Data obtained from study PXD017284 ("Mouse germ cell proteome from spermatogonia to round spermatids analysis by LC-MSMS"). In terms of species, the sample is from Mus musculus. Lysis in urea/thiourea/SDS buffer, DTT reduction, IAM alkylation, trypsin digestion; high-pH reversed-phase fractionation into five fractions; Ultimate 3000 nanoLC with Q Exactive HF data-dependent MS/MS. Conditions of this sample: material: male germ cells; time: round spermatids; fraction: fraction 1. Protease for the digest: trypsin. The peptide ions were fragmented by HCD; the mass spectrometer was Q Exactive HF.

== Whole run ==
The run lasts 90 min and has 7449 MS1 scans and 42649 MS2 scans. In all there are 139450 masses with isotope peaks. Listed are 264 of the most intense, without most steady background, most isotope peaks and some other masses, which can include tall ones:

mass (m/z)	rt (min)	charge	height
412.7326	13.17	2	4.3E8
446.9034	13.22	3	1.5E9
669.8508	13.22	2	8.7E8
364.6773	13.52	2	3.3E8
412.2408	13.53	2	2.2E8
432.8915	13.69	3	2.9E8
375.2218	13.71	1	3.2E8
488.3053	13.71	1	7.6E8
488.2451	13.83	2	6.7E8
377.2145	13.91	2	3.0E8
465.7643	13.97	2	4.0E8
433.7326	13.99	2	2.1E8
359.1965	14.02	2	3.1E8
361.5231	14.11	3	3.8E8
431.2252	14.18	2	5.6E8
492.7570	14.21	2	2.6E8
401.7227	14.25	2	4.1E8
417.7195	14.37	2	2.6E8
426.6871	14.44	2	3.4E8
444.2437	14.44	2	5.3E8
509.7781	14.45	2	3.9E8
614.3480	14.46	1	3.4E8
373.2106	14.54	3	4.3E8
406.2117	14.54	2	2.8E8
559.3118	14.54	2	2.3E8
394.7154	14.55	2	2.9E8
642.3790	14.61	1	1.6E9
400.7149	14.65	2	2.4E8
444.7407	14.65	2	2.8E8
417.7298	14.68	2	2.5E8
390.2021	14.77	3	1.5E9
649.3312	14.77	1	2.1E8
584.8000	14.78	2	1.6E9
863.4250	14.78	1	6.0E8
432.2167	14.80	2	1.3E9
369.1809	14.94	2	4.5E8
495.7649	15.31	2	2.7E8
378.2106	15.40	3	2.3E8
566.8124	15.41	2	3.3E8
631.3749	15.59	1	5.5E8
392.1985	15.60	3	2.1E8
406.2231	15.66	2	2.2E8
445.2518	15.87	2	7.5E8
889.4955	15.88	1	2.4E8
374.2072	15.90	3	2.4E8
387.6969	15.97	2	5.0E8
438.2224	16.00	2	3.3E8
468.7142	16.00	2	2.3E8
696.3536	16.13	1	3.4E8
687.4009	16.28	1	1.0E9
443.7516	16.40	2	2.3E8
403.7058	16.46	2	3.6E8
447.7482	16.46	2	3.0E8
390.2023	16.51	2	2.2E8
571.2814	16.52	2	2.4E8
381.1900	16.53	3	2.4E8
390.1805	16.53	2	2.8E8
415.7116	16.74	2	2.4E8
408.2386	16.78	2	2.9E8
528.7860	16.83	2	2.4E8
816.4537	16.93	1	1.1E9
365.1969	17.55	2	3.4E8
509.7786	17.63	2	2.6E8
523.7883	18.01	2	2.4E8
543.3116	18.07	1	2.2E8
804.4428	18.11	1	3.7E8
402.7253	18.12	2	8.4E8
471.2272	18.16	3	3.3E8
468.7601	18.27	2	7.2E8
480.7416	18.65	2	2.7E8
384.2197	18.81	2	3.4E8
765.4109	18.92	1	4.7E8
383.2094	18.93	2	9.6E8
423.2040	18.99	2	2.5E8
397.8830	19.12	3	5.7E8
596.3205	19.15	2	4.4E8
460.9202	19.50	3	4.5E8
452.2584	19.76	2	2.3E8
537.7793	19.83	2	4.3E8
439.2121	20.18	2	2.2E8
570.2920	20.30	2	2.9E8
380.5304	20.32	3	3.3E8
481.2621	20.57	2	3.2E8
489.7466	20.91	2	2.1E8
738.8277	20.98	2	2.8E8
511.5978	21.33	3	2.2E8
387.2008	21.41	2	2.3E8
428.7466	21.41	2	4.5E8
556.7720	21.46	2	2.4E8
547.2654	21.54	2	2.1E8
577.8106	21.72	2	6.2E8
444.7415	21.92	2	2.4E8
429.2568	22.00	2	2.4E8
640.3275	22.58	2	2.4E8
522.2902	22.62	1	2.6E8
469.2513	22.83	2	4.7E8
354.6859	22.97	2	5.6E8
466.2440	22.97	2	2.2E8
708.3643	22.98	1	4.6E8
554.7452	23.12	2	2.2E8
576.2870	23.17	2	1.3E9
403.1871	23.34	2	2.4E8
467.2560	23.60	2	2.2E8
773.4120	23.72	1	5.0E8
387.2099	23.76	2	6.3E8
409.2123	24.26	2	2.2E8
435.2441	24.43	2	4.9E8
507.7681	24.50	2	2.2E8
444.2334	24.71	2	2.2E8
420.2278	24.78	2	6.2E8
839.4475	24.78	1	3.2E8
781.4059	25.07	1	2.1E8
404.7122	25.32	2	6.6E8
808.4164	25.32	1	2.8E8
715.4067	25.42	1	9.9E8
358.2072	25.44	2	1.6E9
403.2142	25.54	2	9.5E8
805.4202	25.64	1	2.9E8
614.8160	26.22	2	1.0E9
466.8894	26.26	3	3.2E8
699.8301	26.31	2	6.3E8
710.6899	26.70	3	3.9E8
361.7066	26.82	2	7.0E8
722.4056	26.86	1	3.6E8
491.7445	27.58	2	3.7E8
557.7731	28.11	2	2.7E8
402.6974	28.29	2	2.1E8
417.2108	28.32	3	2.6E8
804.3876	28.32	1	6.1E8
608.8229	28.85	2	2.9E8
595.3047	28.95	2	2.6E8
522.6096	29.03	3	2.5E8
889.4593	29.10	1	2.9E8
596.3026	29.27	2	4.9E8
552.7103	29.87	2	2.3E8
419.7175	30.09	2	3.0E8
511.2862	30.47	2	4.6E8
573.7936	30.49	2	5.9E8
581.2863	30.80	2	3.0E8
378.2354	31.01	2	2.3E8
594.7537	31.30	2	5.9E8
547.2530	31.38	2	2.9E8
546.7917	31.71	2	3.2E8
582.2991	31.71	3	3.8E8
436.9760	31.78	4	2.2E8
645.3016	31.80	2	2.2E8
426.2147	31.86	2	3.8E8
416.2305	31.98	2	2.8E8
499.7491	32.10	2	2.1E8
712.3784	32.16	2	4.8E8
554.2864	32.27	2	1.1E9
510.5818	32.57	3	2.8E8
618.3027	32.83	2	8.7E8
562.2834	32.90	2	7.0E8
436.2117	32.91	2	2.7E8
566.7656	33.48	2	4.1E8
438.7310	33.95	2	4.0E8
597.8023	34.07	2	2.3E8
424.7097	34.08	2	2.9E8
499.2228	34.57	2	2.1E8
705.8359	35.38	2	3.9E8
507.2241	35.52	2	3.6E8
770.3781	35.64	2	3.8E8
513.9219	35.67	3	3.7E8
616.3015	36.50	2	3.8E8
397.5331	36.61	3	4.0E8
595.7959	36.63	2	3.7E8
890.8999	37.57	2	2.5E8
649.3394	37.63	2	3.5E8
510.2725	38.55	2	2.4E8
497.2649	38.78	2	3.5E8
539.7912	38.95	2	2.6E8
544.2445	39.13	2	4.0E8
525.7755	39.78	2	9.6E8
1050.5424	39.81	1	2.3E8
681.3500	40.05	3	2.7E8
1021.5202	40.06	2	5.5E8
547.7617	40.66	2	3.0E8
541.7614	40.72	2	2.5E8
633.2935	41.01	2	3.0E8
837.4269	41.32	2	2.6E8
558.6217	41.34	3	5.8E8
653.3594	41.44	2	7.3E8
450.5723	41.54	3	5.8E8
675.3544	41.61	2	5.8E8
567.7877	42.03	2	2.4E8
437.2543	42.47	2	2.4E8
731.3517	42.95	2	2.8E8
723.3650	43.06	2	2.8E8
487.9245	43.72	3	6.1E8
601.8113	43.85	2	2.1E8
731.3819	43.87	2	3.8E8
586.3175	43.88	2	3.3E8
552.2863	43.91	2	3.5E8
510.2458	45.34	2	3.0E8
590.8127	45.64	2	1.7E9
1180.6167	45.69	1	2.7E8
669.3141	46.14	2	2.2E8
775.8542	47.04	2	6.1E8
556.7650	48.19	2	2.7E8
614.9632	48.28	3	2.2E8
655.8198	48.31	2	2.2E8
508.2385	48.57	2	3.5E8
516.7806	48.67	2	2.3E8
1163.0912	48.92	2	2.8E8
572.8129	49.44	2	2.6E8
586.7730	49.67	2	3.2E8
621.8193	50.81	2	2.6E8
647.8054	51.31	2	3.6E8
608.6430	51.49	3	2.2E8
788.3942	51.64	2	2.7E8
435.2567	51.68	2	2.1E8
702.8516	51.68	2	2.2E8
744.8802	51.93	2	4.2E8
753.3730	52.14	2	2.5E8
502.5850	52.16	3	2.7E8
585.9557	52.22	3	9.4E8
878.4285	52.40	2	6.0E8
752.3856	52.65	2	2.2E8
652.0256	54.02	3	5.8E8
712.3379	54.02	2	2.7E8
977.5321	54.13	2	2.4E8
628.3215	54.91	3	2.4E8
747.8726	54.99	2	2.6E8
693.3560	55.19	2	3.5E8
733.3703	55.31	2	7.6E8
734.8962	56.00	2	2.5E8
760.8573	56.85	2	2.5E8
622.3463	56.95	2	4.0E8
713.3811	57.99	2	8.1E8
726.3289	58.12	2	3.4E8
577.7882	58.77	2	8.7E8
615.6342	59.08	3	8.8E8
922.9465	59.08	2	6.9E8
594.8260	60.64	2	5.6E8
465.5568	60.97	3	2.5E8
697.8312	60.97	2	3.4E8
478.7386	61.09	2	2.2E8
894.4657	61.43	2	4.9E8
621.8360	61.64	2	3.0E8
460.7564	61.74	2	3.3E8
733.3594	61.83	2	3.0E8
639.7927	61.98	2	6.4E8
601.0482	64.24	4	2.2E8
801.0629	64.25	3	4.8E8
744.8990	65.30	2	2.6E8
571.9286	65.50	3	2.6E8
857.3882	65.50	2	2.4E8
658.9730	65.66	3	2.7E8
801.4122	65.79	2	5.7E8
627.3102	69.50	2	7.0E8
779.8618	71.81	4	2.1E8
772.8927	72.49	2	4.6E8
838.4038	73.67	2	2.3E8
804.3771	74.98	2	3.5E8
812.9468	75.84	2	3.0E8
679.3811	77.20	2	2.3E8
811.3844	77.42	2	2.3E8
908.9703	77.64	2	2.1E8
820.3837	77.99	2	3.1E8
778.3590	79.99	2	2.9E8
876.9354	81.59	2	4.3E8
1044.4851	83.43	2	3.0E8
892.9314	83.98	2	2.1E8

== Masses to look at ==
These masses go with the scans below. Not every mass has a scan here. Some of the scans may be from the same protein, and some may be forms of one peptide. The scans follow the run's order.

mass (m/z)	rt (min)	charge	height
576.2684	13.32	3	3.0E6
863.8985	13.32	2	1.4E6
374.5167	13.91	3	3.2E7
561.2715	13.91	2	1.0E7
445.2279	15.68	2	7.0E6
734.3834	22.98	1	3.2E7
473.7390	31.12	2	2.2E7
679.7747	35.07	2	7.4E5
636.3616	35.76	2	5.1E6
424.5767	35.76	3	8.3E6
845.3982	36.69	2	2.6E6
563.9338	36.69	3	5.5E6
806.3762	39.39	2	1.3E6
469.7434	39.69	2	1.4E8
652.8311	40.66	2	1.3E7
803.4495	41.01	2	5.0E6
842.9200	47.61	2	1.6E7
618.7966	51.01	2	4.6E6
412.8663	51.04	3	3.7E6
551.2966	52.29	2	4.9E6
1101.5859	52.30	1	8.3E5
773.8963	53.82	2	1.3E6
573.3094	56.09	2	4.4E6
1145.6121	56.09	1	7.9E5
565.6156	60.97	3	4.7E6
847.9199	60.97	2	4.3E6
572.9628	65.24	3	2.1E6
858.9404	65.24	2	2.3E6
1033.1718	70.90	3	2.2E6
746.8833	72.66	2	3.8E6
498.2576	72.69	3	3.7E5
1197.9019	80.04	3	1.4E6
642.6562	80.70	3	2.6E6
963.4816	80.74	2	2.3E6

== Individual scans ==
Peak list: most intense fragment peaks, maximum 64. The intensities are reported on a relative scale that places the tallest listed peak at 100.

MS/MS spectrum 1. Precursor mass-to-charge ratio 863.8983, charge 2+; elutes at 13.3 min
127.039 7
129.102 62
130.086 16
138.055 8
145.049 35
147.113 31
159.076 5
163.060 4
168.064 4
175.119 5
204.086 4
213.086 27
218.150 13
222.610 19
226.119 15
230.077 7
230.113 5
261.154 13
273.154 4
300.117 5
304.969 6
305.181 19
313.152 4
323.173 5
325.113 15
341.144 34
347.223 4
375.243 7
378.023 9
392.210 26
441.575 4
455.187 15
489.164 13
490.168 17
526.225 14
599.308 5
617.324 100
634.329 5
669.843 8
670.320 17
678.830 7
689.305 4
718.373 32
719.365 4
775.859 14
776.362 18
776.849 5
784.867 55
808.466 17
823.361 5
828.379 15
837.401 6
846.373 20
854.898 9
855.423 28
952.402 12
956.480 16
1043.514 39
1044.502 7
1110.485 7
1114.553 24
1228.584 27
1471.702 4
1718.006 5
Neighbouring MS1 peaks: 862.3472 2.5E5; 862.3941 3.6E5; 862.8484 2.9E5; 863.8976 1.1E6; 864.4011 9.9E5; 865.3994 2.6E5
Likeliest peptide: ASPDQNASTHTPQSSAK [99%]
Protein: Clathrin interactor 1 (Clint1, Q99KN9)
Ion assignments: 129.102 [y(1)-H2O+]; 130.086 [y(1)-NH3+]; 147.113 [y(1)+]; 159.076 [b(2)+]; 213.086 [int. PD]; 218.150 [y(2)+]; 226.119 [int. PQ]; 300.117 [int. SPD]; 305.181 [y(3)+]; 313.152 [int. PQS]; 341.144 [int. PDQ]; 392.210 [y(4)+]; 455.187 [int. PDQN]; 526.225 [int. PDQNA]; 599.308 [y(6)-H2O+]; 617.324 [y(6)+]; 670.320 [y(13)-NH3++]; 678.830 [y(13)++]; 718.373 [y(7)+]; 775.859 [y(15)-H2O++]; 776.362 [y(15)-NH3++]; 784.867 [y(15)++]; 828.379 [y(16)++]; 854.898 [precursor-H2O++]; 855.423 [y(8)+]; 956.480 [y(9)+]; 1043.514 [y(10)+]; 1110.485 [b(11)+]; 1114.553 [y(11)+]; 1228.584 [y(12)+]

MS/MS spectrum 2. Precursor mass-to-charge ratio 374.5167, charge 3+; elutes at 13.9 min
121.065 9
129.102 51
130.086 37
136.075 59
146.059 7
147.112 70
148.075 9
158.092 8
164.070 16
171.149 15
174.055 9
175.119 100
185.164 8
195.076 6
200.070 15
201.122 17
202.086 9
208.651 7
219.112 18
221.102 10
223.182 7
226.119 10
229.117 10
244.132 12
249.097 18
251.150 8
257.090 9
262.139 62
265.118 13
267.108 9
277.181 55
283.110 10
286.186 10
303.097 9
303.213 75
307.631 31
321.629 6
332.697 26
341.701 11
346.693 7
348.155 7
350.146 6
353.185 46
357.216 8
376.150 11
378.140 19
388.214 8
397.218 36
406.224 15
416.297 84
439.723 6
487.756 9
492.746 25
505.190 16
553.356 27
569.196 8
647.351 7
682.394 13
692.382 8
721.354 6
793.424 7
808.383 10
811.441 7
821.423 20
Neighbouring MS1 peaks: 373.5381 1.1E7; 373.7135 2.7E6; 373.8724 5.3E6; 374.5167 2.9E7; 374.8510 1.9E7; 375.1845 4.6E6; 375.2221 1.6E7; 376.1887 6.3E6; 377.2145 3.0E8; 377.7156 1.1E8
Likeliest peptide: M[Oxidation]YEEHLKR [99%]
Protein: Enhancer of rudimentary homolog (Erh, G3UW85)
Ion assignments: 136.075 [imm Y]; 158.092 [y(1)-NH3+]; 175.119 [y(1)+]; 208.651 [y(3)++]; 249.097 [int. EH-H2O]; 251.150 [int. HL]; 267.108 [int. EH]; 277.181 [y(4)++]; 283.110 [a(2)+]; 286.186 [y(2)-NH3+]; 303.213 [y(2)+]; 332.697 [y(5)-H2O++]; 341.701 [y(5)++]; 353.185 [precursor-CH4SO+++]; 376.150 [b(3)-CH4SO+]; 397.218 [y(6)-H2O++]; 406.224 [y(6)++]; 416.297 [y(3)+]; 487.756 [y(7)++]; 505.190 [b(4)-CH4SO+]; 553.356 [y(4)+]; 682.394 [y(5)+]; 793.424 [y(6)-H2O+]; 811.441 [y(6)+]

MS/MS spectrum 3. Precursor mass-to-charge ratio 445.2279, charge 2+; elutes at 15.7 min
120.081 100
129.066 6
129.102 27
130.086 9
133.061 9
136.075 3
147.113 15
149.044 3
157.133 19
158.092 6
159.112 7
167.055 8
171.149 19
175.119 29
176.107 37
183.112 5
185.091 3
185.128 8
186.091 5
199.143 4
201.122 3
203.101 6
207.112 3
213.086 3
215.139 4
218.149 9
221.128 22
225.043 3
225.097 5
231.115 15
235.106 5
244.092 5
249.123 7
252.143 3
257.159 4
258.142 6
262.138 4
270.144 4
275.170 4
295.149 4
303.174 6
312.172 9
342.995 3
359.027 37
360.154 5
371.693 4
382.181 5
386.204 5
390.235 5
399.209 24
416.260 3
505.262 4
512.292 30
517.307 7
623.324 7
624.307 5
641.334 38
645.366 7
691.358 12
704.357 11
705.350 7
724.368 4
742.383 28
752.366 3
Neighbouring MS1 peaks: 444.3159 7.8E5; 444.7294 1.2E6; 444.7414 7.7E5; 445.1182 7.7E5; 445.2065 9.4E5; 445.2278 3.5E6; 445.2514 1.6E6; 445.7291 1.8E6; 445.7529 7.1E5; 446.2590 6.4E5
Likeliest peptide: FTEISHR [99%]
Protein: RING finger protein 32 (Rnf32, Q9JIT1) (or a close relative)
Ion assignments: 120.081 [imm F]; 158.092 [y(1)-NH3+]; 175.119 [y(1)+]; 183.112 [int. IS-H2O]; 201.122 [int. IS]; 221.128 [a(2)+]; 225.097 [int. SH]; 231.115 [b(2)-H2O+]; 249.123 [b(2)+]; 295.149 [y(2)-NH3+]; 360.154 [b(3)-H2O+]; 371.693 [y(6)++]; 382.181 [y(3)-NH3+]; 399.209 [y(3)+]; 512.292 [y(4)+]; 623.324 [y(5)-H2O+]; 624.307 [y(5)-NH3+]; 641.334 [y(5)+]; 724.368 [y(6)-H2O+]; 742.383 [y(6)+]

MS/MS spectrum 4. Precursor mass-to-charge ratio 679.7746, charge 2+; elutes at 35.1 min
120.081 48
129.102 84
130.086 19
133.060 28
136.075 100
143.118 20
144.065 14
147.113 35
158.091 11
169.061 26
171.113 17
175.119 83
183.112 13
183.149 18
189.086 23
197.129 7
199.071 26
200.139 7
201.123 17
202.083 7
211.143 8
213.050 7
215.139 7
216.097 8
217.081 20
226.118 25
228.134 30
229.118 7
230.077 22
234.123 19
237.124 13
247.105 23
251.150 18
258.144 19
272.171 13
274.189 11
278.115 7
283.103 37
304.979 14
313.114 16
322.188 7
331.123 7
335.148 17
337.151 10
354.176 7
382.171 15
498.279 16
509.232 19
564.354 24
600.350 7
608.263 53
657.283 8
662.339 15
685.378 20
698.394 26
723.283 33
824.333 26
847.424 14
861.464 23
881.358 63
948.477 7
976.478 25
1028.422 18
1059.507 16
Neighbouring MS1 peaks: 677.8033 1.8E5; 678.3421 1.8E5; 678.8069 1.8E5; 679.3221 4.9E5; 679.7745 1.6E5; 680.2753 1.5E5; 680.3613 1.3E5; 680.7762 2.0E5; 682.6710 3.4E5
Likeliest peptide: DTNFGTN[Deamidated]C[Carbamidomethyl]IC[Carbamidomethyl]R [99%]
Protein: Protein BUD31 homolog (Bud31, Q6PGH1)
Ion assignments: 120.081 [imm F]; 158.091 [y(1)-NH3+]; 175.119 [y(1)+]; 189.086 [a(2)+]; 199.071 [b(2)-H2O+]; 217.081 [b(2)+]; 313.114 [b(3)-H2O+]; 331.123 [b(3)+]; 335.148 [y(2)+]; 608.263 [y(4)+]; 723.283 [y(5)+]; 824.333 [y(6)+]; 881.358 [y(7)+]; 1028.422 [y(8)+]

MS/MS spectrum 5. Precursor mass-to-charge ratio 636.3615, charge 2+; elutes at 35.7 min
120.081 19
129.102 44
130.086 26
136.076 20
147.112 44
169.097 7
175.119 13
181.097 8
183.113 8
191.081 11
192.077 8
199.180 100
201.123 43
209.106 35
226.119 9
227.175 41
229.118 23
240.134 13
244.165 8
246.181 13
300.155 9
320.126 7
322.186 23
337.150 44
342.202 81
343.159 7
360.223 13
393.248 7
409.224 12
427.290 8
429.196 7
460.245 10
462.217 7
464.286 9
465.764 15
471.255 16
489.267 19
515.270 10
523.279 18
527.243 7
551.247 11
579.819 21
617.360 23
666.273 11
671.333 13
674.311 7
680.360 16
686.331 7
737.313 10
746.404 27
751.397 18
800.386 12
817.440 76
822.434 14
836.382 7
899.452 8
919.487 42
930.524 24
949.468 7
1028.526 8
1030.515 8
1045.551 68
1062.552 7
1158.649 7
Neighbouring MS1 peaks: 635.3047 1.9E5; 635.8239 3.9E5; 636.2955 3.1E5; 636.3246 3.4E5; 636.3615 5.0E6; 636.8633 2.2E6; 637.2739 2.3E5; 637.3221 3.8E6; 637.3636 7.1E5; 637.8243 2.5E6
Likeliest peptide: LLDIAEKENVK [99%]
Protein: Replication factor C subunit 4 (Rfc4, Q99J62)
Ion assignments: 129.102 [y(1)-H2O+]; 130.086 [y(1)-NH3+]; 147.112 [y(1)+]; 199.180 [a(2)+]; 201.123 [int. LD-CO]; 227.175 [b(2)+]; 229.118 [int. LD]; 246.181 [y(2)+]; 300.155 [int. DIA]; 342.202 [b(3)+]; 343.159 [int. ENV]; 360.223 [y(3)+]; 409.224 [y(7)++]; 429.196 [int. DIAE]; 465.764 [y(8)++]; 471.255 [y(4)-H2O+]; 489.267 [y(4)+]; 523.279 [y(9)++]; 579.819 [y(10)++]; 617.360 [y(5)+]; 746.404 [y(6)+]; 817.440 [y(7)+]; 930.524 [y(8)+]; 1028.526 [y(9)-NH3+]; 1045.551 [y(9)+]
Another precursor seems to contribute: EPQPAASEAFVK/2 at m/z 637.32, with 393.248 [y(3)+]; 464.286 [y(4)+]; 680.360 [y(6)+]; 751.397 [y(7)+]; 822.434 [y(8)+]; 919.487 [y(9)+]

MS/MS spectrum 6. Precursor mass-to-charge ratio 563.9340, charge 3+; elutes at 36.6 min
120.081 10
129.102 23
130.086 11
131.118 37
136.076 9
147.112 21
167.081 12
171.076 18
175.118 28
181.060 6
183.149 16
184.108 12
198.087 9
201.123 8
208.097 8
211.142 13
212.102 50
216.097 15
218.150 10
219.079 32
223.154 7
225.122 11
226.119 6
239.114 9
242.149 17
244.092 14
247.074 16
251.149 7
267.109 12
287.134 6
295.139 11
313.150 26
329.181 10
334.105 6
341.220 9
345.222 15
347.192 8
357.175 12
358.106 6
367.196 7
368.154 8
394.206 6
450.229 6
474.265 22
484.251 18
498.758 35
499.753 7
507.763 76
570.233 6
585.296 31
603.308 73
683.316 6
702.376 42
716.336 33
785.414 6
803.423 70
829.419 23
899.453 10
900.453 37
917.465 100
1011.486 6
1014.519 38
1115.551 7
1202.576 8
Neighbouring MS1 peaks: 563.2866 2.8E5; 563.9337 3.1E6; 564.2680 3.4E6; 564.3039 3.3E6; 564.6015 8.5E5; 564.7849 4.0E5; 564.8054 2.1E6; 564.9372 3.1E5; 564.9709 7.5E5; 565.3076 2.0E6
Likeliest peptide: LQDMSSQALMTHEAK [99%]
Protein: Serine/threonine kinase-like domain-containing protein STKLD1 (Stkld1, Q80YS9)
Ion assignments: 129.102 [y(1)-H2O+]; 130.086 [y(1)-NH3+]; 147.112 [y(1)+]; 201.123 [y(2)-NH3+]; 218.150 [y(2)+]; 225.122 [b(2)-NH3+]; 242.149 [b(2)+]; 287.134 [int. SQA]; 329.181 [a(3)+]; 334.105 [int. DMS]; 347.192 [y(3)+]; 357.175 [b(3)+]; 368.154 [int. THE]; 484.251 [y(4)+]; 585.296 [y(5)+]; 716.336 [y(6)+]; 829.419 [y(7)+]; 900.453 [y(8)+]; 1011.486 [y(9)-NH3+]; 1115.551 [y(10)+]; 1202.576 [y(11)+]

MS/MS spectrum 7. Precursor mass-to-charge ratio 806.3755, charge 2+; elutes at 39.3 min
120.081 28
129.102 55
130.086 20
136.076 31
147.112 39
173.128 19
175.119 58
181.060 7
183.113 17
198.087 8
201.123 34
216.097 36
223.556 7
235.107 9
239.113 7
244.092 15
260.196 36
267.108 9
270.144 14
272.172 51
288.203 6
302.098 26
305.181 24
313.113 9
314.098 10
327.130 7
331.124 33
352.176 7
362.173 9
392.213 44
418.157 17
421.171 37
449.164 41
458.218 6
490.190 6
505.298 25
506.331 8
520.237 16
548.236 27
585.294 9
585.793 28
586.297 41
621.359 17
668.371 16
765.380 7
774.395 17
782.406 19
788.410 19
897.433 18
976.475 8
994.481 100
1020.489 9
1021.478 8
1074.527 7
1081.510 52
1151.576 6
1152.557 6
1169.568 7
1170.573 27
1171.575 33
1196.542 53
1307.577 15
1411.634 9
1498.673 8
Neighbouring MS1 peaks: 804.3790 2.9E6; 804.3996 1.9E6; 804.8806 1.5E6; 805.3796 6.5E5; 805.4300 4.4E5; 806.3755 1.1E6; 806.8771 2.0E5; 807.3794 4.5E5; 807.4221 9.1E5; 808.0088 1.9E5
Likeliest peptide: ISSQDSPDNYLSGTK [99%]
Protein: Cell division cycle-associated protein 2 (Cdca2, Q14B71)
Ion assignments: 129.102 [y(1)-H2O+]; 130.086 [y(1)-NH3+]; 136.076 [imm Y]; 147.112 [y(1)+]; 173.128 [a(2)+]; 183.113 [b(2)-H2O+]; 198.087 [int. SQ-H2O]; 201.123 [b(2)+]; 216.097 [int. SQ]; 244.092 [int. QD]; 270.144 [b(3)-H2O+]; 305.181 [y(3)+]; 313.113 [int. SQD-H2O]; 327.130 [int. PDN]; 331.124 [int. SQD]; 392.213 [y(4)+]; 418.157 [int. SSQD]; 490.190 [int. PDNY]; 505.298 [y(5)+]; 668.371 [y(6)+]; 765.380 [y(7)-NH3+]; 782.406 [y(7)+]; 897.433 [y(8)+]; 976.475 [y(9)-H2O+]; 994.481 [y(9)+]; 1081.510 [y(10)+]; 1196.542 [y(11)+]; 1307.577 [b(12)+]; 1411.634 [y(13)+]; 1498.673 [y(14)+]

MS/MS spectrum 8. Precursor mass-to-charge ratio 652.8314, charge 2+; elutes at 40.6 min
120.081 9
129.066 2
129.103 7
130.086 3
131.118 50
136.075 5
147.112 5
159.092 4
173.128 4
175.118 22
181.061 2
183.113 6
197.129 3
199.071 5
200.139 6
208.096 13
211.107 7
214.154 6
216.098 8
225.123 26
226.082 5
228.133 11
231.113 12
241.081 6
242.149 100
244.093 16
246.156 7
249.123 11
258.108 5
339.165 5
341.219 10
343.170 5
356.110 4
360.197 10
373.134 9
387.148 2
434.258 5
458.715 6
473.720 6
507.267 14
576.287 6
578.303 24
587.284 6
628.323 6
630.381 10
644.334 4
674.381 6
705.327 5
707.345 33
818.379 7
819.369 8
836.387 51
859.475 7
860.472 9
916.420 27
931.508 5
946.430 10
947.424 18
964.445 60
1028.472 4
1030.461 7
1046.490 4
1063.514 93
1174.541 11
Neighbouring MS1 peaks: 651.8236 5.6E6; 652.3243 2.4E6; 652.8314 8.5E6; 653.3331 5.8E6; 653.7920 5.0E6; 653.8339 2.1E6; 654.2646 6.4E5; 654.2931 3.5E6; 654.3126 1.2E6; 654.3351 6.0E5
Likeliest peptide: LQVQEEAFNAR [99%]
Protein: Ciliary-associated calcium-binding coiled-coil protein 1 (Cabcoco1, Q8CDT7)
Ion assignments: 120.081 [imm F]; 175.118 [y(1)+]; 200.139 [int. QV-CO]; 214.154 [a(2)+]; 225.123 [b(2)-NH3+]; 228.133 [int. QV]; 242.149 [b(2)+]; 246.156 [y(2)+]; 258.108 [int. QE]; 341.219 [b(3)+]; 343.170 [y(3)-NH3+]; 360.197 [y(3)+]; 387.148 [int. QEE]; 473.720 [y(8)-H2O++]; 507.267 [y(4)+]; 578.303 [y(5)+]; 587.284 [y(10)-H2O++]; 707.345 [y(6)+]; 818.379 [y(7)-H2O+]; 819.369 [y(7)-NH3+]; 836.387 [y(7)+]; 946.430 [y(8)-H2O+]; 947.424 [y(8)-NH3+]; 964.445 [y(8)+]; 1046.490 [y(9)-NH3+]; 1063.514 [y(9)+]; 1174.541 [y(10)-NH3+]
Another precursor seems to contribute: EFNPNEQSWR/2 at m/z 653.79, with 576.287 [y(4)+]; 705.327 [y(5)+]; 916.420 [y(7)+]; 1030.461 [y(8)+]

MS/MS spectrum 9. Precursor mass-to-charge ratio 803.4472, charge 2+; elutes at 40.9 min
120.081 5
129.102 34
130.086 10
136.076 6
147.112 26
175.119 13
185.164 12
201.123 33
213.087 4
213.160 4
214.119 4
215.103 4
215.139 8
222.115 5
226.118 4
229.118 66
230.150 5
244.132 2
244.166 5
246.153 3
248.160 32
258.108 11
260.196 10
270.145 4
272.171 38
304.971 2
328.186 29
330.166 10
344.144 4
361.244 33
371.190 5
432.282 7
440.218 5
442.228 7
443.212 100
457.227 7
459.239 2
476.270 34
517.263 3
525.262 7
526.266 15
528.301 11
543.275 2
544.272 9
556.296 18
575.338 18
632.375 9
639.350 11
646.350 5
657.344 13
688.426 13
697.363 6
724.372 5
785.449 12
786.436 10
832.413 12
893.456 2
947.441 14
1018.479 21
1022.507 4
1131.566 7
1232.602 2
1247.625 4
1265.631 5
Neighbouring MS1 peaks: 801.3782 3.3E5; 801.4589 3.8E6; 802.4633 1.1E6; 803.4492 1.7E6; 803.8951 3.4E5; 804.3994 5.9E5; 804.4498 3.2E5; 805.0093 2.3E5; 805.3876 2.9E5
Likeliest peptide: unassigned

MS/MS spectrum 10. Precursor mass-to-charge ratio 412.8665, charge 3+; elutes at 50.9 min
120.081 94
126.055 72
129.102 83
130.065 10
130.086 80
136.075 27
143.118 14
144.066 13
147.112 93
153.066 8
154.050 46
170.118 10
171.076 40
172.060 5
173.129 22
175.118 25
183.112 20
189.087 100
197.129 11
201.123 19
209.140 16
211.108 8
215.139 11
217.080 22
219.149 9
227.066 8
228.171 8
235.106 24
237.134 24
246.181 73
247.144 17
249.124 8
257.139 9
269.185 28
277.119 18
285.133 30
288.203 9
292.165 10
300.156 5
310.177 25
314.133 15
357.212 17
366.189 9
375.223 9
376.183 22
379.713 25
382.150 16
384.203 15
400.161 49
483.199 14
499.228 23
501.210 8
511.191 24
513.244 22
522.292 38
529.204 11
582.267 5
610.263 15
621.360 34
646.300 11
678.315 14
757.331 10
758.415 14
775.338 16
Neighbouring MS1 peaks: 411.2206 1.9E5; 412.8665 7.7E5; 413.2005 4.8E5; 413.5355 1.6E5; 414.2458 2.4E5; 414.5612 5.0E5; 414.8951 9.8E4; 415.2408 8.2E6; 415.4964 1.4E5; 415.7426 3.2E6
Likeliest peptide: SEDFHVFEVK [99%]
Protein: Ciliary-associated calcium-binding coiled-coil protein 1 (Cabcoco1, Q8CDT7)
Ion assignments: 120.081 [imm F]; 129.102 [y(1)-H2O+]; 130.086 [y(1)-NH3+]; 147.112 [y(1)+]; 189.087 [a(2)+]; 217.080 [b(2)+]; 228.171 [y(2)-H2O+]; 246.181 [y(2)+]; 357.212 [y(3)-H2O+]; 375.223 [y(3)+]; 376.183 [int. VFE]; 379.713 [y(6)++]; 384.203 [int. FHV]; 400.161 [int. DFH]; 499.228 [int. DFHV]; 513.244 [int. HVFE]; 522.292 [y(4)+]; 529.204 [int. EDFH]; 621.360 [y(5)+]; 758.415 [y(6)+]

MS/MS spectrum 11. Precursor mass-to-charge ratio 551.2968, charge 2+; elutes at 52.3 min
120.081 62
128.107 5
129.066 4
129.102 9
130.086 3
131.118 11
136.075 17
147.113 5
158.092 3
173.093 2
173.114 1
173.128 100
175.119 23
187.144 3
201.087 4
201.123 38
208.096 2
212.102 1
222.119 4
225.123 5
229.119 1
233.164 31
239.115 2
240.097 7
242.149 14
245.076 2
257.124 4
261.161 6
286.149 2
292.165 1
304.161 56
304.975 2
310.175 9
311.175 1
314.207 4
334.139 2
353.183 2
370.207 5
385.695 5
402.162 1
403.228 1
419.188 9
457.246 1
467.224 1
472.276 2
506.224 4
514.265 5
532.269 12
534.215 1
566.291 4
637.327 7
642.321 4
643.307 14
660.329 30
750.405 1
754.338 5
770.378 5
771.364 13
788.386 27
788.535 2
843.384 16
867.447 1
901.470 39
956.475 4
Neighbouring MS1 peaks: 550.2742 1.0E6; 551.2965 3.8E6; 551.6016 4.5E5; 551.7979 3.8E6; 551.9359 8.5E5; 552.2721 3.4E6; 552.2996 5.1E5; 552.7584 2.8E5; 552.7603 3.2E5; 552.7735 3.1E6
Likeliest peptide: SILQQLDER [99%]
Protein: RING finger protein 32 (Rnf32, Q9JIT1)
Ion assignments: 158.092 [y(1)-NH3+]; 173.128 [a(2)+]; 175.119 [y(1)+]; 201.123 [b(2)+]; 229.119 [int. LD]; 242.149 [int. LQ]; 245.076 [int. DE]; 257.124 [int. QQ]; 286.149 [y(2)-H2O+]; 304.161 [y(2)+]; 314.207 [b(3)+]; 370.207 [int. LQQ]; 385.695 [y(6)-H2O++]; 402.162 [y(3)-NH3+]; 419.188 [y(3)+]; 514.265 [y(4)-H2O+]; 532.269 [y(4)+]; 642.321 [y(5)-H2O+]; 643.307 [y(5)-NH3+]; 660.329 [y(5)+]; 770.378 [y(6)-H2O+]; 771.364 [y(6)-NH3+]; 788.386 [y(6)+]; 901.470 [y(7)+]

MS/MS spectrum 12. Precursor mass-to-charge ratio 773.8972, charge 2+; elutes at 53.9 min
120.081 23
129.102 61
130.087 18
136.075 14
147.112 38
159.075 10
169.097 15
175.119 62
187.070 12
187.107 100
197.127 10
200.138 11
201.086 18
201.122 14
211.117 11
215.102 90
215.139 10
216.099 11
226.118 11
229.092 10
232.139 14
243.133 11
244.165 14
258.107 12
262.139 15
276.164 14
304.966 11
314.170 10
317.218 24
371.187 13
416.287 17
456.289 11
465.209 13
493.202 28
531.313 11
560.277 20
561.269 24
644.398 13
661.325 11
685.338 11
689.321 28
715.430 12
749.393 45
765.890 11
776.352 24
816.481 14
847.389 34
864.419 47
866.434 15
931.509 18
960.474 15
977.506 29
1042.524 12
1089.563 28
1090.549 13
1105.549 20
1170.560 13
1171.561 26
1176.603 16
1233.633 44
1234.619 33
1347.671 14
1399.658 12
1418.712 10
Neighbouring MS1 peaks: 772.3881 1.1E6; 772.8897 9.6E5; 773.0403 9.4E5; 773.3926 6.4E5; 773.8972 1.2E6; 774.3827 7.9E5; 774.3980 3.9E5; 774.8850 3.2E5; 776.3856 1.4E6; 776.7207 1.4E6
Likeliest peptide: DVVGSGTDTALDVAVK [99%]
Protein: BCAS3 microtubule associated cell migration factor (Bcas3, B1AR74)
Ion assignments: 129.102 [y(1)-H2O+]; 130.087 [y(1)-NH3+]; 147.112 [y(1)+]; 187.107 [a(2)+]; 215.102 [b(2)+]; 314.170 [b(3)+]; 317.218 [y(3)+]; 371.187 [b(4)+]; 416.287 [y(4)+]; 531.313 [y(5)+]; 644.398 [y(6)+]; 715.430 [y(7)+]; 816.481 [y(8)+]; 931.509 [y(9)+]; 1089.563 [y(11)+]; 1176.603 [y(12)+]; 1233.633 [y(13)+]

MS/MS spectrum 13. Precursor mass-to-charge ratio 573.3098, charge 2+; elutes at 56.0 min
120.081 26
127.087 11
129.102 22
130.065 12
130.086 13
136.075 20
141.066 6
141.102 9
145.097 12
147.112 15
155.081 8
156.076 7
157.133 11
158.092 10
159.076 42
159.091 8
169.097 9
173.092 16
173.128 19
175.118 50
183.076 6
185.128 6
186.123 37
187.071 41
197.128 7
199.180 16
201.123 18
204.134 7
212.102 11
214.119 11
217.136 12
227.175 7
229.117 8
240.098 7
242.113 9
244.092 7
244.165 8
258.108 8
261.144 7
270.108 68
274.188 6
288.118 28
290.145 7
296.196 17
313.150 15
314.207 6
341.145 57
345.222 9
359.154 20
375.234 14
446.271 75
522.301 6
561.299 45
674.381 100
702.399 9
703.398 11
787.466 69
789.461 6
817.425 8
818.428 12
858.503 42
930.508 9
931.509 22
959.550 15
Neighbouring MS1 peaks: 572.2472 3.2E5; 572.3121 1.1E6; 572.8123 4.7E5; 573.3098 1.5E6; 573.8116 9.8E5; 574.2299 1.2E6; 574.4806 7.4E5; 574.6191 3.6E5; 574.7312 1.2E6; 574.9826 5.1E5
Likeliest peptide: DATAIIDTGLR [99%]
Protein: RING finger protein 32 (Rnf32, Q9JIT1)
Ion assignments: 145.097 [int. AT-CO]; 155.081 [int. AT-H2O]; 157.133 [int. AI-CO]; 158.092 [y(1)-NH3+]; 159.076 [a(2)+]; 173.092 [int. AT]; 175.118 [y(1)+]; 185.128 [int. AI]; 187.071 [b(2)+]; 199.180 [int. II-CO]; 201.123 [int. ID-CO]; 227.175 [int. II]; 229.117 [int. ID]; 270.108 [b(3)-H2O+]; 288.118 [b(3)+]; 341.145 [b(4)-H2O+]; 345.222 [y(3)+]; 359.154 [b(4)+]; 446.271 [y(4)+]; 561.299 [y(5)+]; 674.381 [y(6)+]; 787.466 [y(7)+]; 858.503 [y(8)+]; 959.550 [y(9)+]

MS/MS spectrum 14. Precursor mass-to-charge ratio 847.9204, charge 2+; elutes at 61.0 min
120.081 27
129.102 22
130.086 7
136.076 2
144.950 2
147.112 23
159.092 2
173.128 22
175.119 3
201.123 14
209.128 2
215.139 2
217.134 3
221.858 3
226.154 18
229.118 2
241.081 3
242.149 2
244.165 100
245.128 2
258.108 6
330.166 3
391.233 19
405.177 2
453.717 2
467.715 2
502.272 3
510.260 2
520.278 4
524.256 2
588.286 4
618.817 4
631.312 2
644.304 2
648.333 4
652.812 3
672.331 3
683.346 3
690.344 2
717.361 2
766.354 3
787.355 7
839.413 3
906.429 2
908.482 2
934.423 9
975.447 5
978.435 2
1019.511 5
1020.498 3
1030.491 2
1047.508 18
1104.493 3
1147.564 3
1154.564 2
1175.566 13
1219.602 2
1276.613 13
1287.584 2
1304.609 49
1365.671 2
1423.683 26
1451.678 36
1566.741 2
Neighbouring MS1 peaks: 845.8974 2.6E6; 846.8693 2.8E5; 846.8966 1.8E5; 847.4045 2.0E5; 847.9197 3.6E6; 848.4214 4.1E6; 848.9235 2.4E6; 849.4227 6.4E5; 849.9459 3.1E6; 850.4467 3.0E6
Likeliest peptide: SLEEGRDFIQEFPK [99%]
Protein: Cytosolic Fe-S cluster assembly factor NUBP2 (Nubp2, Q9R061)
Ion assignments: 120.081 [imm F]; 129.102 [y(1)-H2O+]; 130.086 [y(1)-NH3+]; 147.112 [y(1)+]; 173.128 [a(2)+]; 201.123 [b(2)+]; 217.134 [int. FP-CO]; 226.154 [y(2)-H2O+]; 242.149 [int. IQ]; 244.165 [y(2)+]; 245.128 [int. FP]; 258.108 [int. QE]; 330.166 [b(3)+]; 391.233 [y(3)+]; 405.177 [int. QEF]; 467.715 [b(8)++]; 520.278 [y(4)+]; 524.256 [b(9)++]; 588.286 [b(10)++]; 618.817 [y(10)++]; 631.312 [y(5)-NH3+]; 648.333 [y(5)+]; 652.812 [b(11)++]; 672.331 [b(6)+]; 683.346 [y(11)++]; 766.354 [b(13)-NH3++]; 787.355 [b(7)+]; 839.413 [precursor-NH3++]; 906.429 [a(8)+]; 908.482 [y(7)+]; 934.423 [b(8)+]; 1019.511 [a(9)+]; 1030.491 [b(9)-NH3+]; 1047.508 [b(9)+]; 1147.564 [a(10)+]; 1175.566 [b(10)+]; 1219.602 [y(10)-NH3+]; 1276.613 [a(11)+]; 1287.584 [b(11)-NH3+]; 1304.609 [b(11)+]; 1365.671 [y(11)+]; 1423.683 [a(12)+]; 1451.678 [b(12)+]

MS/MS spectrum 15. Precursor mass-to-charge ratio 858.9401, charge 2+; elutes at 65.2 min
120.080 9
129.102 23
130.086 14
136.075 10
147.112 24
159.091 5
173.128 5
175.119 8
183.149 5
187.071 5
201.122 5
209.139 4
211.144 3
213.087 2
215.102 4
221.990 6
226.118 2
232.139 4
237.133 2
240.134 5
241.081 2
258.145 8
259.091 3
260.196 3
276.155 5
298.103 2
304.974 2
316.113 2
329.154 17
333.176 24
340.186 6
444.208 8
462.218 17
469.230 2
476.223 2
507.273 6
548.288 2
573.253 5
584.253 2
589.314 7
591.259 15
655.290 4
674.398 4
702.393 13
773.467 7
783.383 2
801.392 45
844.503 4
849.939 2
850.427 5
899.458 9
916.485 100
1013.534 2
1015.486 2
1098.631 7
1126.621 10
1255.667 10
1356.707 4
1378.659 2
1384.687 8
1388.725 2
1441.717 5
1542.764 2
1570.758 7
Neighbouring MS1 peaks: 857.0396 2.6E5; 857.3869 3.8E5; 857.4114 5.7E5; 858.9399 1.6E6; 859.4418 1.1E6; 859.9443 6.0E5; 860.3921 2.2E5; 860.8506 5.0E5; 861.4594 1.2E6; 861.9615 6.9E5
Likeliest peptide: RGDFLIVDPIEEGEK [99%]
Protein: Probable RNA-binding protein EIF1AD (Eif1ad, Q3THJ3)
Ion assignments: 120.080 [imm F]; 129.102 [y(1)-H2O+]; 130.086 [y(1)-NH3+]; 147.112 [y(1)+]; 183.149 [int. PI-CO]; 187.071 [int. EG]; 211.144 [int. PI]; 213.087 [int. DP]; 215.102 [int. VD]; 241.081 [int. EE-H2O]; 258.145 [y(2)-H2O+]; 259.091 [int. EE]; 276.155 [y(2)+]; 298.103 [int. EEG-H2O]; 316.113 [int. EEG]; 329.154 [b(3)+]; 333.176 [y(3)+]; 340.186 [int. PIE]; 444.208 [y(4)-H2O+]; 462.218 [y(4)+]; 469.230 [int. PIEE]; 476.223 [b(4)+]; 507.273 [b(9)++]; 573.253 [y(5)-H2O+]; 589.314 [b(5)+]; 591.259 [y(5)+]; 655.290 [int. PIEEGE]; 674.398 [a(6)+]; 702.393 [b(6)+]; 783.383 [y(7)-H2O+]; 801.392 [y(7)+]; 849.939 [precursor-H2O++]; 850.427 [precursor-NH3++]; 899.458 [b(8)-NH3+]; 916.485 [b(8)+]; 1013.534 [b(9)+]; 1015.486 [y(9)+]; 1098.631 [a(10)+]; 1126.621 [b(10)+]; 1255.667 [b(11)+]; 1356.707 [a(12)+]; 1384.687 [b(12)+]; 1388.725 [y(12)+]; 1441.717 [b(13)+]; 1542.764 [y(14)-H2O+]; 1570.758 [b(14)+]

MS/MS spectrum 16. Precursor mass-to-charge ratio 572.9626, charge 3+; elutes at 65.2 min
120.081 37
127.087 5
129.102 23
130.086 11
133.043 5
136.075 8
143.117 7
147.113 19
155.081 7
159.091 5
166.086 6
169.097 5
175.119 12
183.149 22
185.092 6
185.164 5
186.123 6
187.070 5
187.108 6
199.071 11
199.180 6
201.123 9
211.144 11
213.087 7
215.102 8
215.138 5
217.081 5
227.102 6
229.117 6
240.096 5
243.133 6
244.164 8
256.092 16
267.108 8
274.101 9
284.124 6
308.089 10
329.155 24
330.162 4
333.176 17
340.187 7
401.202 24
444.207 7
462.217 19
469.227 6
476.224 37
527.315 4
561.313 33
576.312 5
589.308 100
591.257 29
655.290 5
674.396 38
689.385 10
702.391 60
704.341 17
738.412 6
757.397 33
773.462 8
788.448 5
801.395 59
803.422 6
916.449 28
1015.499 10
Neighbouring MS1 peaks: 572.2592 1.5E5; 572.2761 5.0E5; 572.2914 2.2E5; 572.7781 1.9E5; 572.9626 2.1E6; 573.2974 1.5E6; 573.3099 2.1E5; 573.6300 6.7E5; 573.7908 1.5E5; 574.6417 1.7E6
The same neutral mass as scan 15, in a different charge state and at about the same time. Shared peaks include scan 15's b(5)+, b(6)+, y(1)+, y(3)+, y(4)+, y(5)+, y(7)+ and y(9)+.
Likeliest peptide: RGDFLIVDPIEEGEK [99%]
Protein: Probable RNA-binding protein EIF1AD (Eif1ad, Q3THJ3)
Ion assignments: 120.081 [imm F]; 129.102 [y(1)-H2O+]; 130.086 [y(1)-NH3+]; 147.113 [y(1)+]; 183.149 [int. PI-CO]; 185.092 [int. DP-CO]; 187.070 [int. EG]; 187.108 [int. VD-CO]; 211.144 [int. PI]; 213.087 [int. DP]; 215.102 [int. VD]; 215.138 [int. IE-CO]; 243.133 [int. IE]; 329.155 [b(3)+]; 333.176 [y(3)+]; 340.187 [int. PIE]; 401.202 [y(7)++]; 444.207 [y(4)-H2O+]; 462.217 [y(4)+]; 469.227 [int. PIEE]; 476.224 [b(4)+]; 561.313 [a(5)+]; 589.308 [b(5)+]; 591.257 [y(5)+]; 655.290 [int. PIEEGE]; 674.396 [a(6)+]; 702.391 [b(6)+]; 704.341 [y(6)+]; 801.395 [y(7)+]; 1015.499 [y(9)+]

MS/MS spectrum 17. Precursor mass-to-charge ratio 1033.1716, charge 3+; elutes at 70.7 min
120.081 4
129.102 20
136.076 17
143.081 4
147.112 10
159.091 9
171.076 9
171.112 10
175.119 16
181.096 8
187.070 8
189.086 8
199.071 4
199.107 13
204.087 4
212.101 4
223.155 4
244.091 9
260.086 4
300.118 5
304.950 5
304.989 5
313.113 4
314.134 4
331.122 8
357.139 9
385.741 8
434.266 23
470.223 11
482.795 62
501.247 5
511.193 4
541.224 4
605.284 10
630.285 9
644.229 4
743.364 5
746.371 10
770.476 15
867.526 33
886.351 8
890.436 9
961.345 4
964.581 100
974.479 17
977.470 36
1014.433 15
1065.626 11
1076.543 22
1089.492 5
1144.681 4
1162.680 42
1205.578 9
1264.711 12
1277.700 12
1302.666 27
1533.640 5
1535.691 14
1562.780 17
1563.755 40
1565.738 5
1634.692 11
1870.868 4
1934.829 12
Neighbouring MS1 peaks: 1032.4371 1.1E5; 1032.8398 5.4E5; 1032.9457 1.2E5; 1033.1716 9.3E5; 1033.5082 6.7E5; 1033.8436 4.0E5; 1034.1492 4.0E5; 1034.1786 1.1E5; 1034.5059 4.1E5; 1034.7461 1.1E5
Likeliest peptide: STEGPNMEDPEKEYVLDPTPPPLTLAQK isolated at M+1 [90%]
Protein: RING finger protein 32 (Rnf32, Q9JIT1)
Ion assignments: 129.102 [y(1)-H2O+]; 136.076 [imm Y]; 147.112 [y(1)+]; 171.076 [b(2)-H2O+]; 171.112 [int. PT-CO]; 181.096 [int. PT-H2O]; 187.070 [int. EG]; 189.086 [b(2)+]; 199.107 [int. PT]; 212.101 [int. PN]; 300.118 [b(3)-H2O+]; 314.134 [int. DPT]; 357.139 [b(4)-H2O+]; 385.741 [y(7)++]; 434.266 [y(8)++]; 470.223 [int. DPEK]; 482.795 [y(9)++]; 746.371 [int. PEKEYV]; 770.476 [y(7)+]; 867.526 [y(8)+]; 961.345 [b(9)+]; 964.581 [y(9)+]; 1065.626 [y(10)+]; 1144.681 [y(11)-H2O+]; 1162.680 [y(11)+]; 1277.700 [y(12)+]; 1934.829 [b(17)+]

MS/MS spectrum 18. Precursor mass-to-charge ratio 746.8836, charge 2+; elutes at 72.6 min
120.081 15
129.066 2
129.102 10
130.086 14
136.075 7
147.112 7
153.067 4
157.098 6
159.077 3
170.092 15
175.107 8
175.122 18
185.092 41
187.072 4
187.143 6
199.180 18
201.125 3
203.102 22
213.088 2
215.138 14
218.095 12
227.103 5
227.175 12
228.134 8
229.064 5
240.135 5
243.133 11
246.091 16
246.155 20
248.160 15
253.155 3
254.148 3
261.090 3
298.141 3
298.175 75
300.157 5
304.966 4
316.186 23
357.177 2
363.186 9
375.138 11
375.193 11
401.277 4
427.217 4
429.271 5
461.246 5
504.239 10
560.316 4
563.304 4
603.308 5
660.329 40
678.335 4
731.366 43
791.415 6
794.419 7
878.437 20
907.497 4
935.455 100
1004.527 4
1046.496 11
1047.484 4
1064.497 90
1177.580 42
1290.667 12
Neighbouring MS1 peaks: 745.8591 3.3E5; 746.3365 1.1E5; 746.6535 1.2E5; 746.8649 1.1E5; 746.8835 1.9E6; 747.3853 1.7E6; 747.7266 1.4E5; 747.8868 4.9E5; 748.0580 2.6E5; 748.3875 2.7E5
Likeliest peptide: TTLLEGFAGVEEAR [99%]
Protein: Nuclear pore complex protein Nup214 (Nup214, Q80U93)
Ion assignments: 120.081 [imm F]; 129.066 [int. AG]; 129.102 [int. GV-CO]; 157.098 [int. GV]; 159.077 [int. EG-CO]; 175.107 [a(2)+]; 185.092 [b(2)-H2O+]; 187.072 [int. EG]; 187.143 [int. TL-CO]; 199.180 [int. LL-CO]; 203.102 [b(2)+]; 215.138 [int. TL]; 227.175 [int. LL]; 228.134 [int. AGV]; 243.133 [int. LE]; 246.155 [y(2)+]; 298.175 [b(3)-H2O+]; 300.157 [int. LEG]; 316.186 [b(3)+]; 357.177 [y(7)-H2O++]; 401.277 [a(4)+]; 429.271 [b(4)+]; 504.239 [y(4)+]; 603.308 [y(5)+]; 660.329 [y(6)+]; 731.366 [y(7)+]; 878.437 [y(8)+]; 935.455 [y(9)+]; 1046.496 [y(10)-H2O+]; 1064.497 [y(10)+]; 1177.580 [y(11)+]; 1290.667 [y(12)+]

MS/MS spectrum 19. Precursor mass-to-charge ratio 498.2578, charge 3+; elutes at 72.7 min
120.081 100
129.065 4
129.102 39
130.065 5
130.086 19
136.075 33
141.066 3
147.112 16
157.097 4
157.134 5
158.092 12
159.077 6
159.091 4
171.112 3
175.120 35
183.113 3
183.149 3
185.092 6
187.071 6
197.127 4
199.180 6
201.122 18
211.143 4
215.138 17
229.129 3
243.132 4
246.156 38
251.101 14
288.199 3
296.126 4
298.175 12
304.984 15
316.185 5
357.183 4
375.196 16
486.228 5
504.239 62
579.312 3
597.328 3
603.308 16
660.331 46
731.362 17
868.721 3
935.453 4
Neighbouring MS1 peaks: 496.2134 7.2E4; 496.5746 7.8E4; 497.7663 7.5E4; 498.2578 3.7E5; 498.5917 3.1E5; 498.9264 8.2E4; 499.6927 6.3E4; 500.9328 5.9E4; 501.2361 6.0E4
Same neutral mass as scan 18, at another charge and at about the same time. Recurring here: that scan's b(3)+, y(2)+, y(4)+, y(5)+, y(6)+, y(7)+ and y(9)+.
Likeliest peptide: TTLLEGFAGVEEAR [98%]
Protein: Nuclear pore complex protein Nup214 (Nup214, Q80U93)
Ion assignments: 120.081 [imm F]; 129.065 [int. AG]; 129.102 [int. GV-CO]; 157.097 [int. GV]; 158.092 [y(1)-NH3+]; 159.077 [int. EG-CO]; 175.120 [y(1)+]; 185.092 [b(2)-H2O+]; 187.071 [int. EG]; 197.127 [int. TL-H2O]; 215.138 [int. TL]; 229.129 [y(2)-NH3+]; 243.132 [int. LE]; 246.156 [y(2)+]; 298.175 [b(3)-H2O+]; 316.185 [b(3)+]; 357.183 [y(3)-H2O+]; 375.196 [y(3)+]; 486.228 [y(4)-H2O+]; 504.239 [y(4)+]; 597.328 [b(6)-H2O+]; 603.308 [y(5)+]; 660.331 [y(6)+]; 731.362 [y(7)+]; 935.453 [y(9)+]

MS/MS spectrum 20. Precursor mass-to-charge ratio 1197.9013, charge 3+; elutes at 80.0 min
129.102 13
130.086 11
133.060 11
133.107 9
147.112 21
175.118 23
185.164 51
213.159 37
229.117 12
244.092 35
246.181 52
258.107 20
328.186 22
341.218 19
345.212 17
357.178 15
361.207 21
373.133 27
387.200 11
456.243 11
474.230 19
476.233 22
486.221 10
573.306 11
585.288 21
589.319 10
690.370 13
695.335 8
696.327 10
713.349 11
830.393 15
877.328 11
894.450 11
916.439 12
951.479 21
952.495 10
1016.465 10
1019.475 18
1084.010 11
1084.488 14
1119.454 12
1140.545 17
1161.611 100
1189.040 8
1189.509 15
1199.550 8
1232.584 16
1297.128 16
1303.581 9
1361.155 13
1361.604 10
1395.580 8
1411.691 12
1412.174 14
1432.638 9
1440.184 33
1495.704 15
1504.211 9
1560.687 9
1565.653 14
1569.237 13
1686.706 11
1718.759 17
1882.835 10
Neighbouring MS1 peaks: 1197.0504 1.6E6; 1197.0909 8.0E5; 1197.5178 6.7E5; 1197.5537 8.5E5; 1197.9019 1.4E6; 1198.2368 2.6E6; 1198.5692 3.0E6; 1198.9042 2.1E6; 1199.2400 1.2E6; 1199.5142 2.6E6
Likeliest peptide: VLDQEQGTQEALLESEMREEDPLGGFTIDDVK [99%]
Protein: Ciliary-associated calcium-binding coiled-coil protein 1 (Cabcoco1, Q8CDT7)
Ion assignments: 129.102 [y(1)-H2O+]; 130.086 [y(1)-NH3+]; 147.112 [y(1)+]; 185.164 [a(2)+]; 213.159 [b(2)+]; 229.117 [int. LD]; 244.092 [int. DQ]; 246.181 [y(2)+]; 258.107 [int. QE]; 328.186 [b(3)+]; 357.178 [int. LDQ]; 361.207 [y(3)+]; 373.133 [int. DQE]; 456.243 [b(4)+]; 476.233 [y(4)+]; 486.221 [int. LDQE]; 573.306 [int. PLGGFT]; 585.288 [b(5)+]; 589.319 [y(5)+]; 690.370 [y(6)+]; 695.335 [b(6)-H2O+]; 696.327 [b(6)-NH3+]; 713.349 [b(6)+]; 894.450 [y(8)+]; 951.479 [y(9)+]; 1019.475 [y(18)++]; 1084.010 [y(19)++]; 1140.545 [y(20)++]; 1161.611 [y(11)+]; 1199.550 [b(11)+]; 1232.584 [y(22)++]; 1297.128 [y(23)++]; 1361.155 [y(24)++]; 1411.691 [y(25)++]; 1440.184 [y(26)++]; 1495.704 [y(27)-NH3++]; 1504.211 [y(27)++]

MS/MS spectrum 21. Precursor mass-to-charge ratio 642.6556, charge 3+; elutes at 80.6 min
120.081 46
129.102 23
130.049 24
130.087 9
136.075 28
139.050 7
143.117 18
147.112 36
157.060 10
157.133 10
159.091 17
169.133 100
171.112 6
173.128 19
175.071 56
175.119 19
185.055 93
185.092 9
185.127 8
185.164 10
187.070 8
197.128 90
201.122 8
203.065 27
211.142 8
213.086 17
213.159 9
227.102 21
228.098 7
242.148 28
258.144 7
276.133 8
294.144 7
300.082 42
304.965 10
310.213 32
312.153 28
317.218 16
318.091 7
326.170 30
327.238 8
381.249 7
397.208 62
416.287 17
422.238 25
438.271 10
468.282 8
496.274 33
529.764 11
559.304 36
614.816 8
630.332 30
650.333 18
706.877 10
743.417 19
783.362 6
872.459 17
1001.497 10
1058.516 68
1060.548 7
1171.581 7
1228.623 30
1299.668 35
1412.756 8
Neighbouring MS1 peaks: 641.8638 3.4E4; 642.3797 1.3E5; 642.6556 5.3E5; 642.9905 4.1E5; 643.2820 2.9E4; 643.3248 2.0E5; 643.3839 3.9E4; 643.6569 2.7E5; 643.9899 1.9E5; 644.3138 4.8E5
Likeliest peptide: DSDPVLAGIGEEIAHFQK [99%]
Protein: Nuclear pore complex protein Nup214 (Nup214, Q80U93)
Ion assignments: 120.081 [imm F]; 129.102 [y(1)-H2O+]; 130.087 [y(1)-NH3+]; 143.117 [int. GI-CO]; 147.112 [y(1)+]; 157.133 [int. LA-CO]; 169.133 [int. PV-CO]; 171.112 [int. GI]; 175.071 [a(2)+]; 185.055 [b(2)-H2O+]; 185.092 [int. DP-CO]; 185.127 [int. LA]; 185.164 [int. VL-CO]; 187.070 [int. GE]; 197.128 [int. PV]; 203.065 [b(2)+]; 213.086 [int. DP]; 213.159 [int. VL]; 242.148 [int. LAG]; 258.144 [y(2)-NH3+]; 276.133 [int. FQ]; 300.082 [b(3)-H2O+]; 310.213 [int. PVL]; 312.153 [int. DPV]; 318.091 [b(3)+]; 381.249 [int. PVLA]; 422.238 [y(3)+]; 438.271 [int. PVLAG]; 529.764 [y(9)++]; 614.816 [y(11)++]; 630.332 [y(5)+]; 650.333 [y(12)++]; 706.877 [y(13)++]; 743.417 [y(6)+]; 872.459 [y(7)+]; 1001.497 [y(8)+]; 1058.516 [y(9)+]; 1228.623 [y(11)+]; 1299.668 [y(12)+]; 1412.756 [y(13)+]

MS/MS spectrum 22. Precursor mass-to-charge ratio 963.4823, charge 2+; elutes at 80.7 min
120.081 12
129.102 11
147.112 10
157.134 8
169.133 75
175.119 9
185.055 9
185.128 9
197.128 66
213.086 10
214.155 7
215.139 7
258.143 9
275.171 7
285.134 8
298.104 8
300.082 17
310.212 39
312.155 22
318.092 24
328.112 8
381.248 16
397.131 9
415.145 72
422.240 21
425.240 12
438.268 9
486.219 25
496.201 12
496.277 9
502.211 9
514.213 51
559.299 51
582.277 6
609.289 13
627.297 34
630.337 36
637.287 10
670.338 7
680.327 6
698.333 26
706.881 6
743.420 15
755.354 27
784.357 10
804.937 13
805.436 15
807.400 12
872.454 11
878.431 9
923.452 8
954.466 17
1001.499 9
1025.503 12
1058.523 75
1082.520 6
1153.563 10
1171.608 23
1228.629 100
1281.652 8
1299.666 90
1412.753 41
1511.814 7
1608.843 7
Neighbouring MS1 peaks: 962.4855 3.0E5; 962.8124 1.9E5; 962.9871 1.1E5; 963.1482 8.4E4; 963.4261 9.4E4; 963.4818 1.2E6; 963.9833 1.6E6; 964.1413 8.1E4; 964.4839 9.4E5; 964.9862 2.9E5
Same neutral mass as scan 21, at another charge and at about the same time. Recurring here: that scan's y(6)+, y(7)+, y(8)+, y(9)+, y(11)+, y(12)+, y(13)+ and y(13)++.
Likeliest peptide: DSDPVLAGIGEEIAHFQK [99%]
Protein: Nuclear pore complex protein Nup214 (Nup214, Q80U93)
Ion assignments: 120.081 [imm F]; 129.102 [y(1)-H2O+]; 147.112 [y(1)+]; 157.134 [int. LA-CO]; 169.133 [int. PV-CO]; 185.055 [b(2)-H2O+]; 185.128 [int. LA]; 197.128 [int. PV]; 213.086 [int. DP]; 258.143 [y(2)-NH3+]; 275.171 [y(2)+]; 285.134 [int. HF]; 300.082 [b(3)-H2O+]; 310.212 [int. PVL]; 312.155 [int. DPV]; 318.092 [b(3)+]; 381.248 [int. PVLA]; 397.131 [b(4)-H2O+]; 415.145 [b(4)+]; 422.240 [y(3)+]; 425.240 [int. DPVL]; 438.268 [int. PVLAG]; 486.219 [a(5)+]; 496.201 [b(5)-H2O+]; 514.213 [b(5)+]; 559.299 [y(4)+]; 609.289 [b(6)-H2O+]; 627.297 [b(6)+]; 630.337 [y(5)+]; 670.338 [a(7)+]; 680.327 [b(7)-H2O+]; 698.333 [b(7)+]; 706.881 [y(13)++]; 743.420 [y(6)+]; 755.354 [b(8)+]; 804.937 [y(15)++]; 805.436 [y(15)++ 13C]; 872.454 [y(7)+]; 954.466 [precursor-H2O++]; 1001.499 [y(8)+]; 1058.523 [y(9)+]; 1171.608 [y(10)+]; 1228.629 [y(11)+]; 1281.652 [y(12)-H2O+]; 1299.666 [y(12)+]; 1412.753 [y(13)+]; 1511.814 [y(14)+]

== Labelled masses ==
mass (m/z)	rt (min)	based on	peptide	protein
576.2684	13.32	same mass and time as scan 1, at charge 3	ASPDQNASTHTPQSSAK	Clint1
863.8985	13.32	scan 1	ASPDQNASTHTPQSSAK	Clint1
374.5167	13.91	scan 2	M[Oxidation]YEEHLKR	Erh
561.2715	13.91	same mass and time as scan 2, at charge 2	M[Oxidation]YEEHLKR	Erh
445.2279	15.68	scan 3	FTEISHR	Rnf32 (or a close relative)
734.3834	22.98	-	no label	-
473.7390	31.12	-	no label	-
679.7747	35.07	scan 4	DTNFGTN[Deamidated]C[Carbamidomethyl]IC[Carbamidomethyl]R	Bud31
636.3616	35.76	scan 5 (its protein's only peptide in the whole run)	LLDIAEKENVK	Rfc4 (rests on one peptide)
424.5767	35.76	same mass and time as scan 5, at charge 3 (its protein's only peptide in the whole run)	LLDIAEKENVK	Rfc4 (rests on one peptide)
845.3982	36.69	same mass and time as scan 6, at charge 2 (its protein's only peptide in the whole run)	LQDMSSQALMTHEAK	Stkld1 (rests on one peptide)
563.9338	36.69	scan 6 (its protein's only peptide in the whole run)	LQDMSSQALMTHEAK	Stkld1 (rests on one peptide)
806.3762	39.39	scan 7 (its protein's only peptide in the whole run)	ISSQDSPDNYLSGTK	Cdca2 (rests on one peptide)
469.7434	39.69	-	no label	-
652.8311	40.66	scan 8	LQVQEEAFNAR	Cabcoco1
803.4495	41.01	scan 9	no label	-
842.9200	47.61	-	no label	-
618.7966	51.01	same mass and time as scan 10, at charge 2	SEDFHVFEVK	Cabcoco1
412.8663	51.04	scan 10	SEDFHVFEVK	Cabcoco1
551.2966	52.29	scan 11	SILQQLDER	Rnf32
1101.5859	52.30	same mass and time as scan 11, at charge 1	SILQQLDER	Rnf32
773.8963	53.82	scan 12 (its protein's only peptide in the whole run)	DVVGSGTDTALDVAVK	Bcas3 (rests on one peptide)
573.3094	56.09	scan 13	DATAIIDTGLR	Rnf32
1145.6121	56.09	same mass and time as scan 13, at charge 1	DATAIIDTGLR	Rnf32
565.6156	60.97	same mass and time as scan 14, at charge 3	SLEEGRDFIQEFPK	Nubp2
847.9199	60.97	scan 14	SLEEGRDFIQEFPK	Nubp2
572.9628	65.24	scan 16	RGDFLIVDPIEEGEK	Eif1ad
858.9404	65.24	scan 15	RGDFLIVDPIEEGEK	Eif1ad
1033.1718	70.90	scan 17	STEGPNMEDPEKEYVLDPTPPPLTLAQK isolated at M+1	Rnf32
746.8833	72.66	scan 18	TTLLEGFAGVEEAR	Nup214
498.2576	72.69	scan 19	TTLLEGFAGVEEAR	Nup214
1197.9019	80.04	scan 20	VLDQEQGTQEALLESEMREEDPLGGFTIDDVK	Cabcoco1
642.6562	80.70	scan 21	DSDPVLAGIGEEIAHFQK	Nup214
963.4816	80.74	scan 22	DSDPVLAGIGEEIAHFQK	Nup214

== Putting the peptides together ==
- Scans 3, 11, 13 and 17: 4 peptides of RING finger protein 32 (Rnf32, Q9JIT1). These scans cover residues 57-67, 69-96, 231-237 and 262-270 of its 368 residues. 1 of the peptides could also come from a close relative.
- Scans 8, 10 and 20: 3 peptides of Ciliary-associated calcium-binding coiled-coil protein 1 (Cabcoco1, Q8CDT7). These scans cover residues 51-60, 138-169 and 191-201 of its 208 residues.
- Scans 18, 19, 21 and 22: 2 peptides of Nuclear pore complex protein Nup214 (Nup214, Q80U93). These scans cover residues 692-709 and 764-777 of its 2085 residues.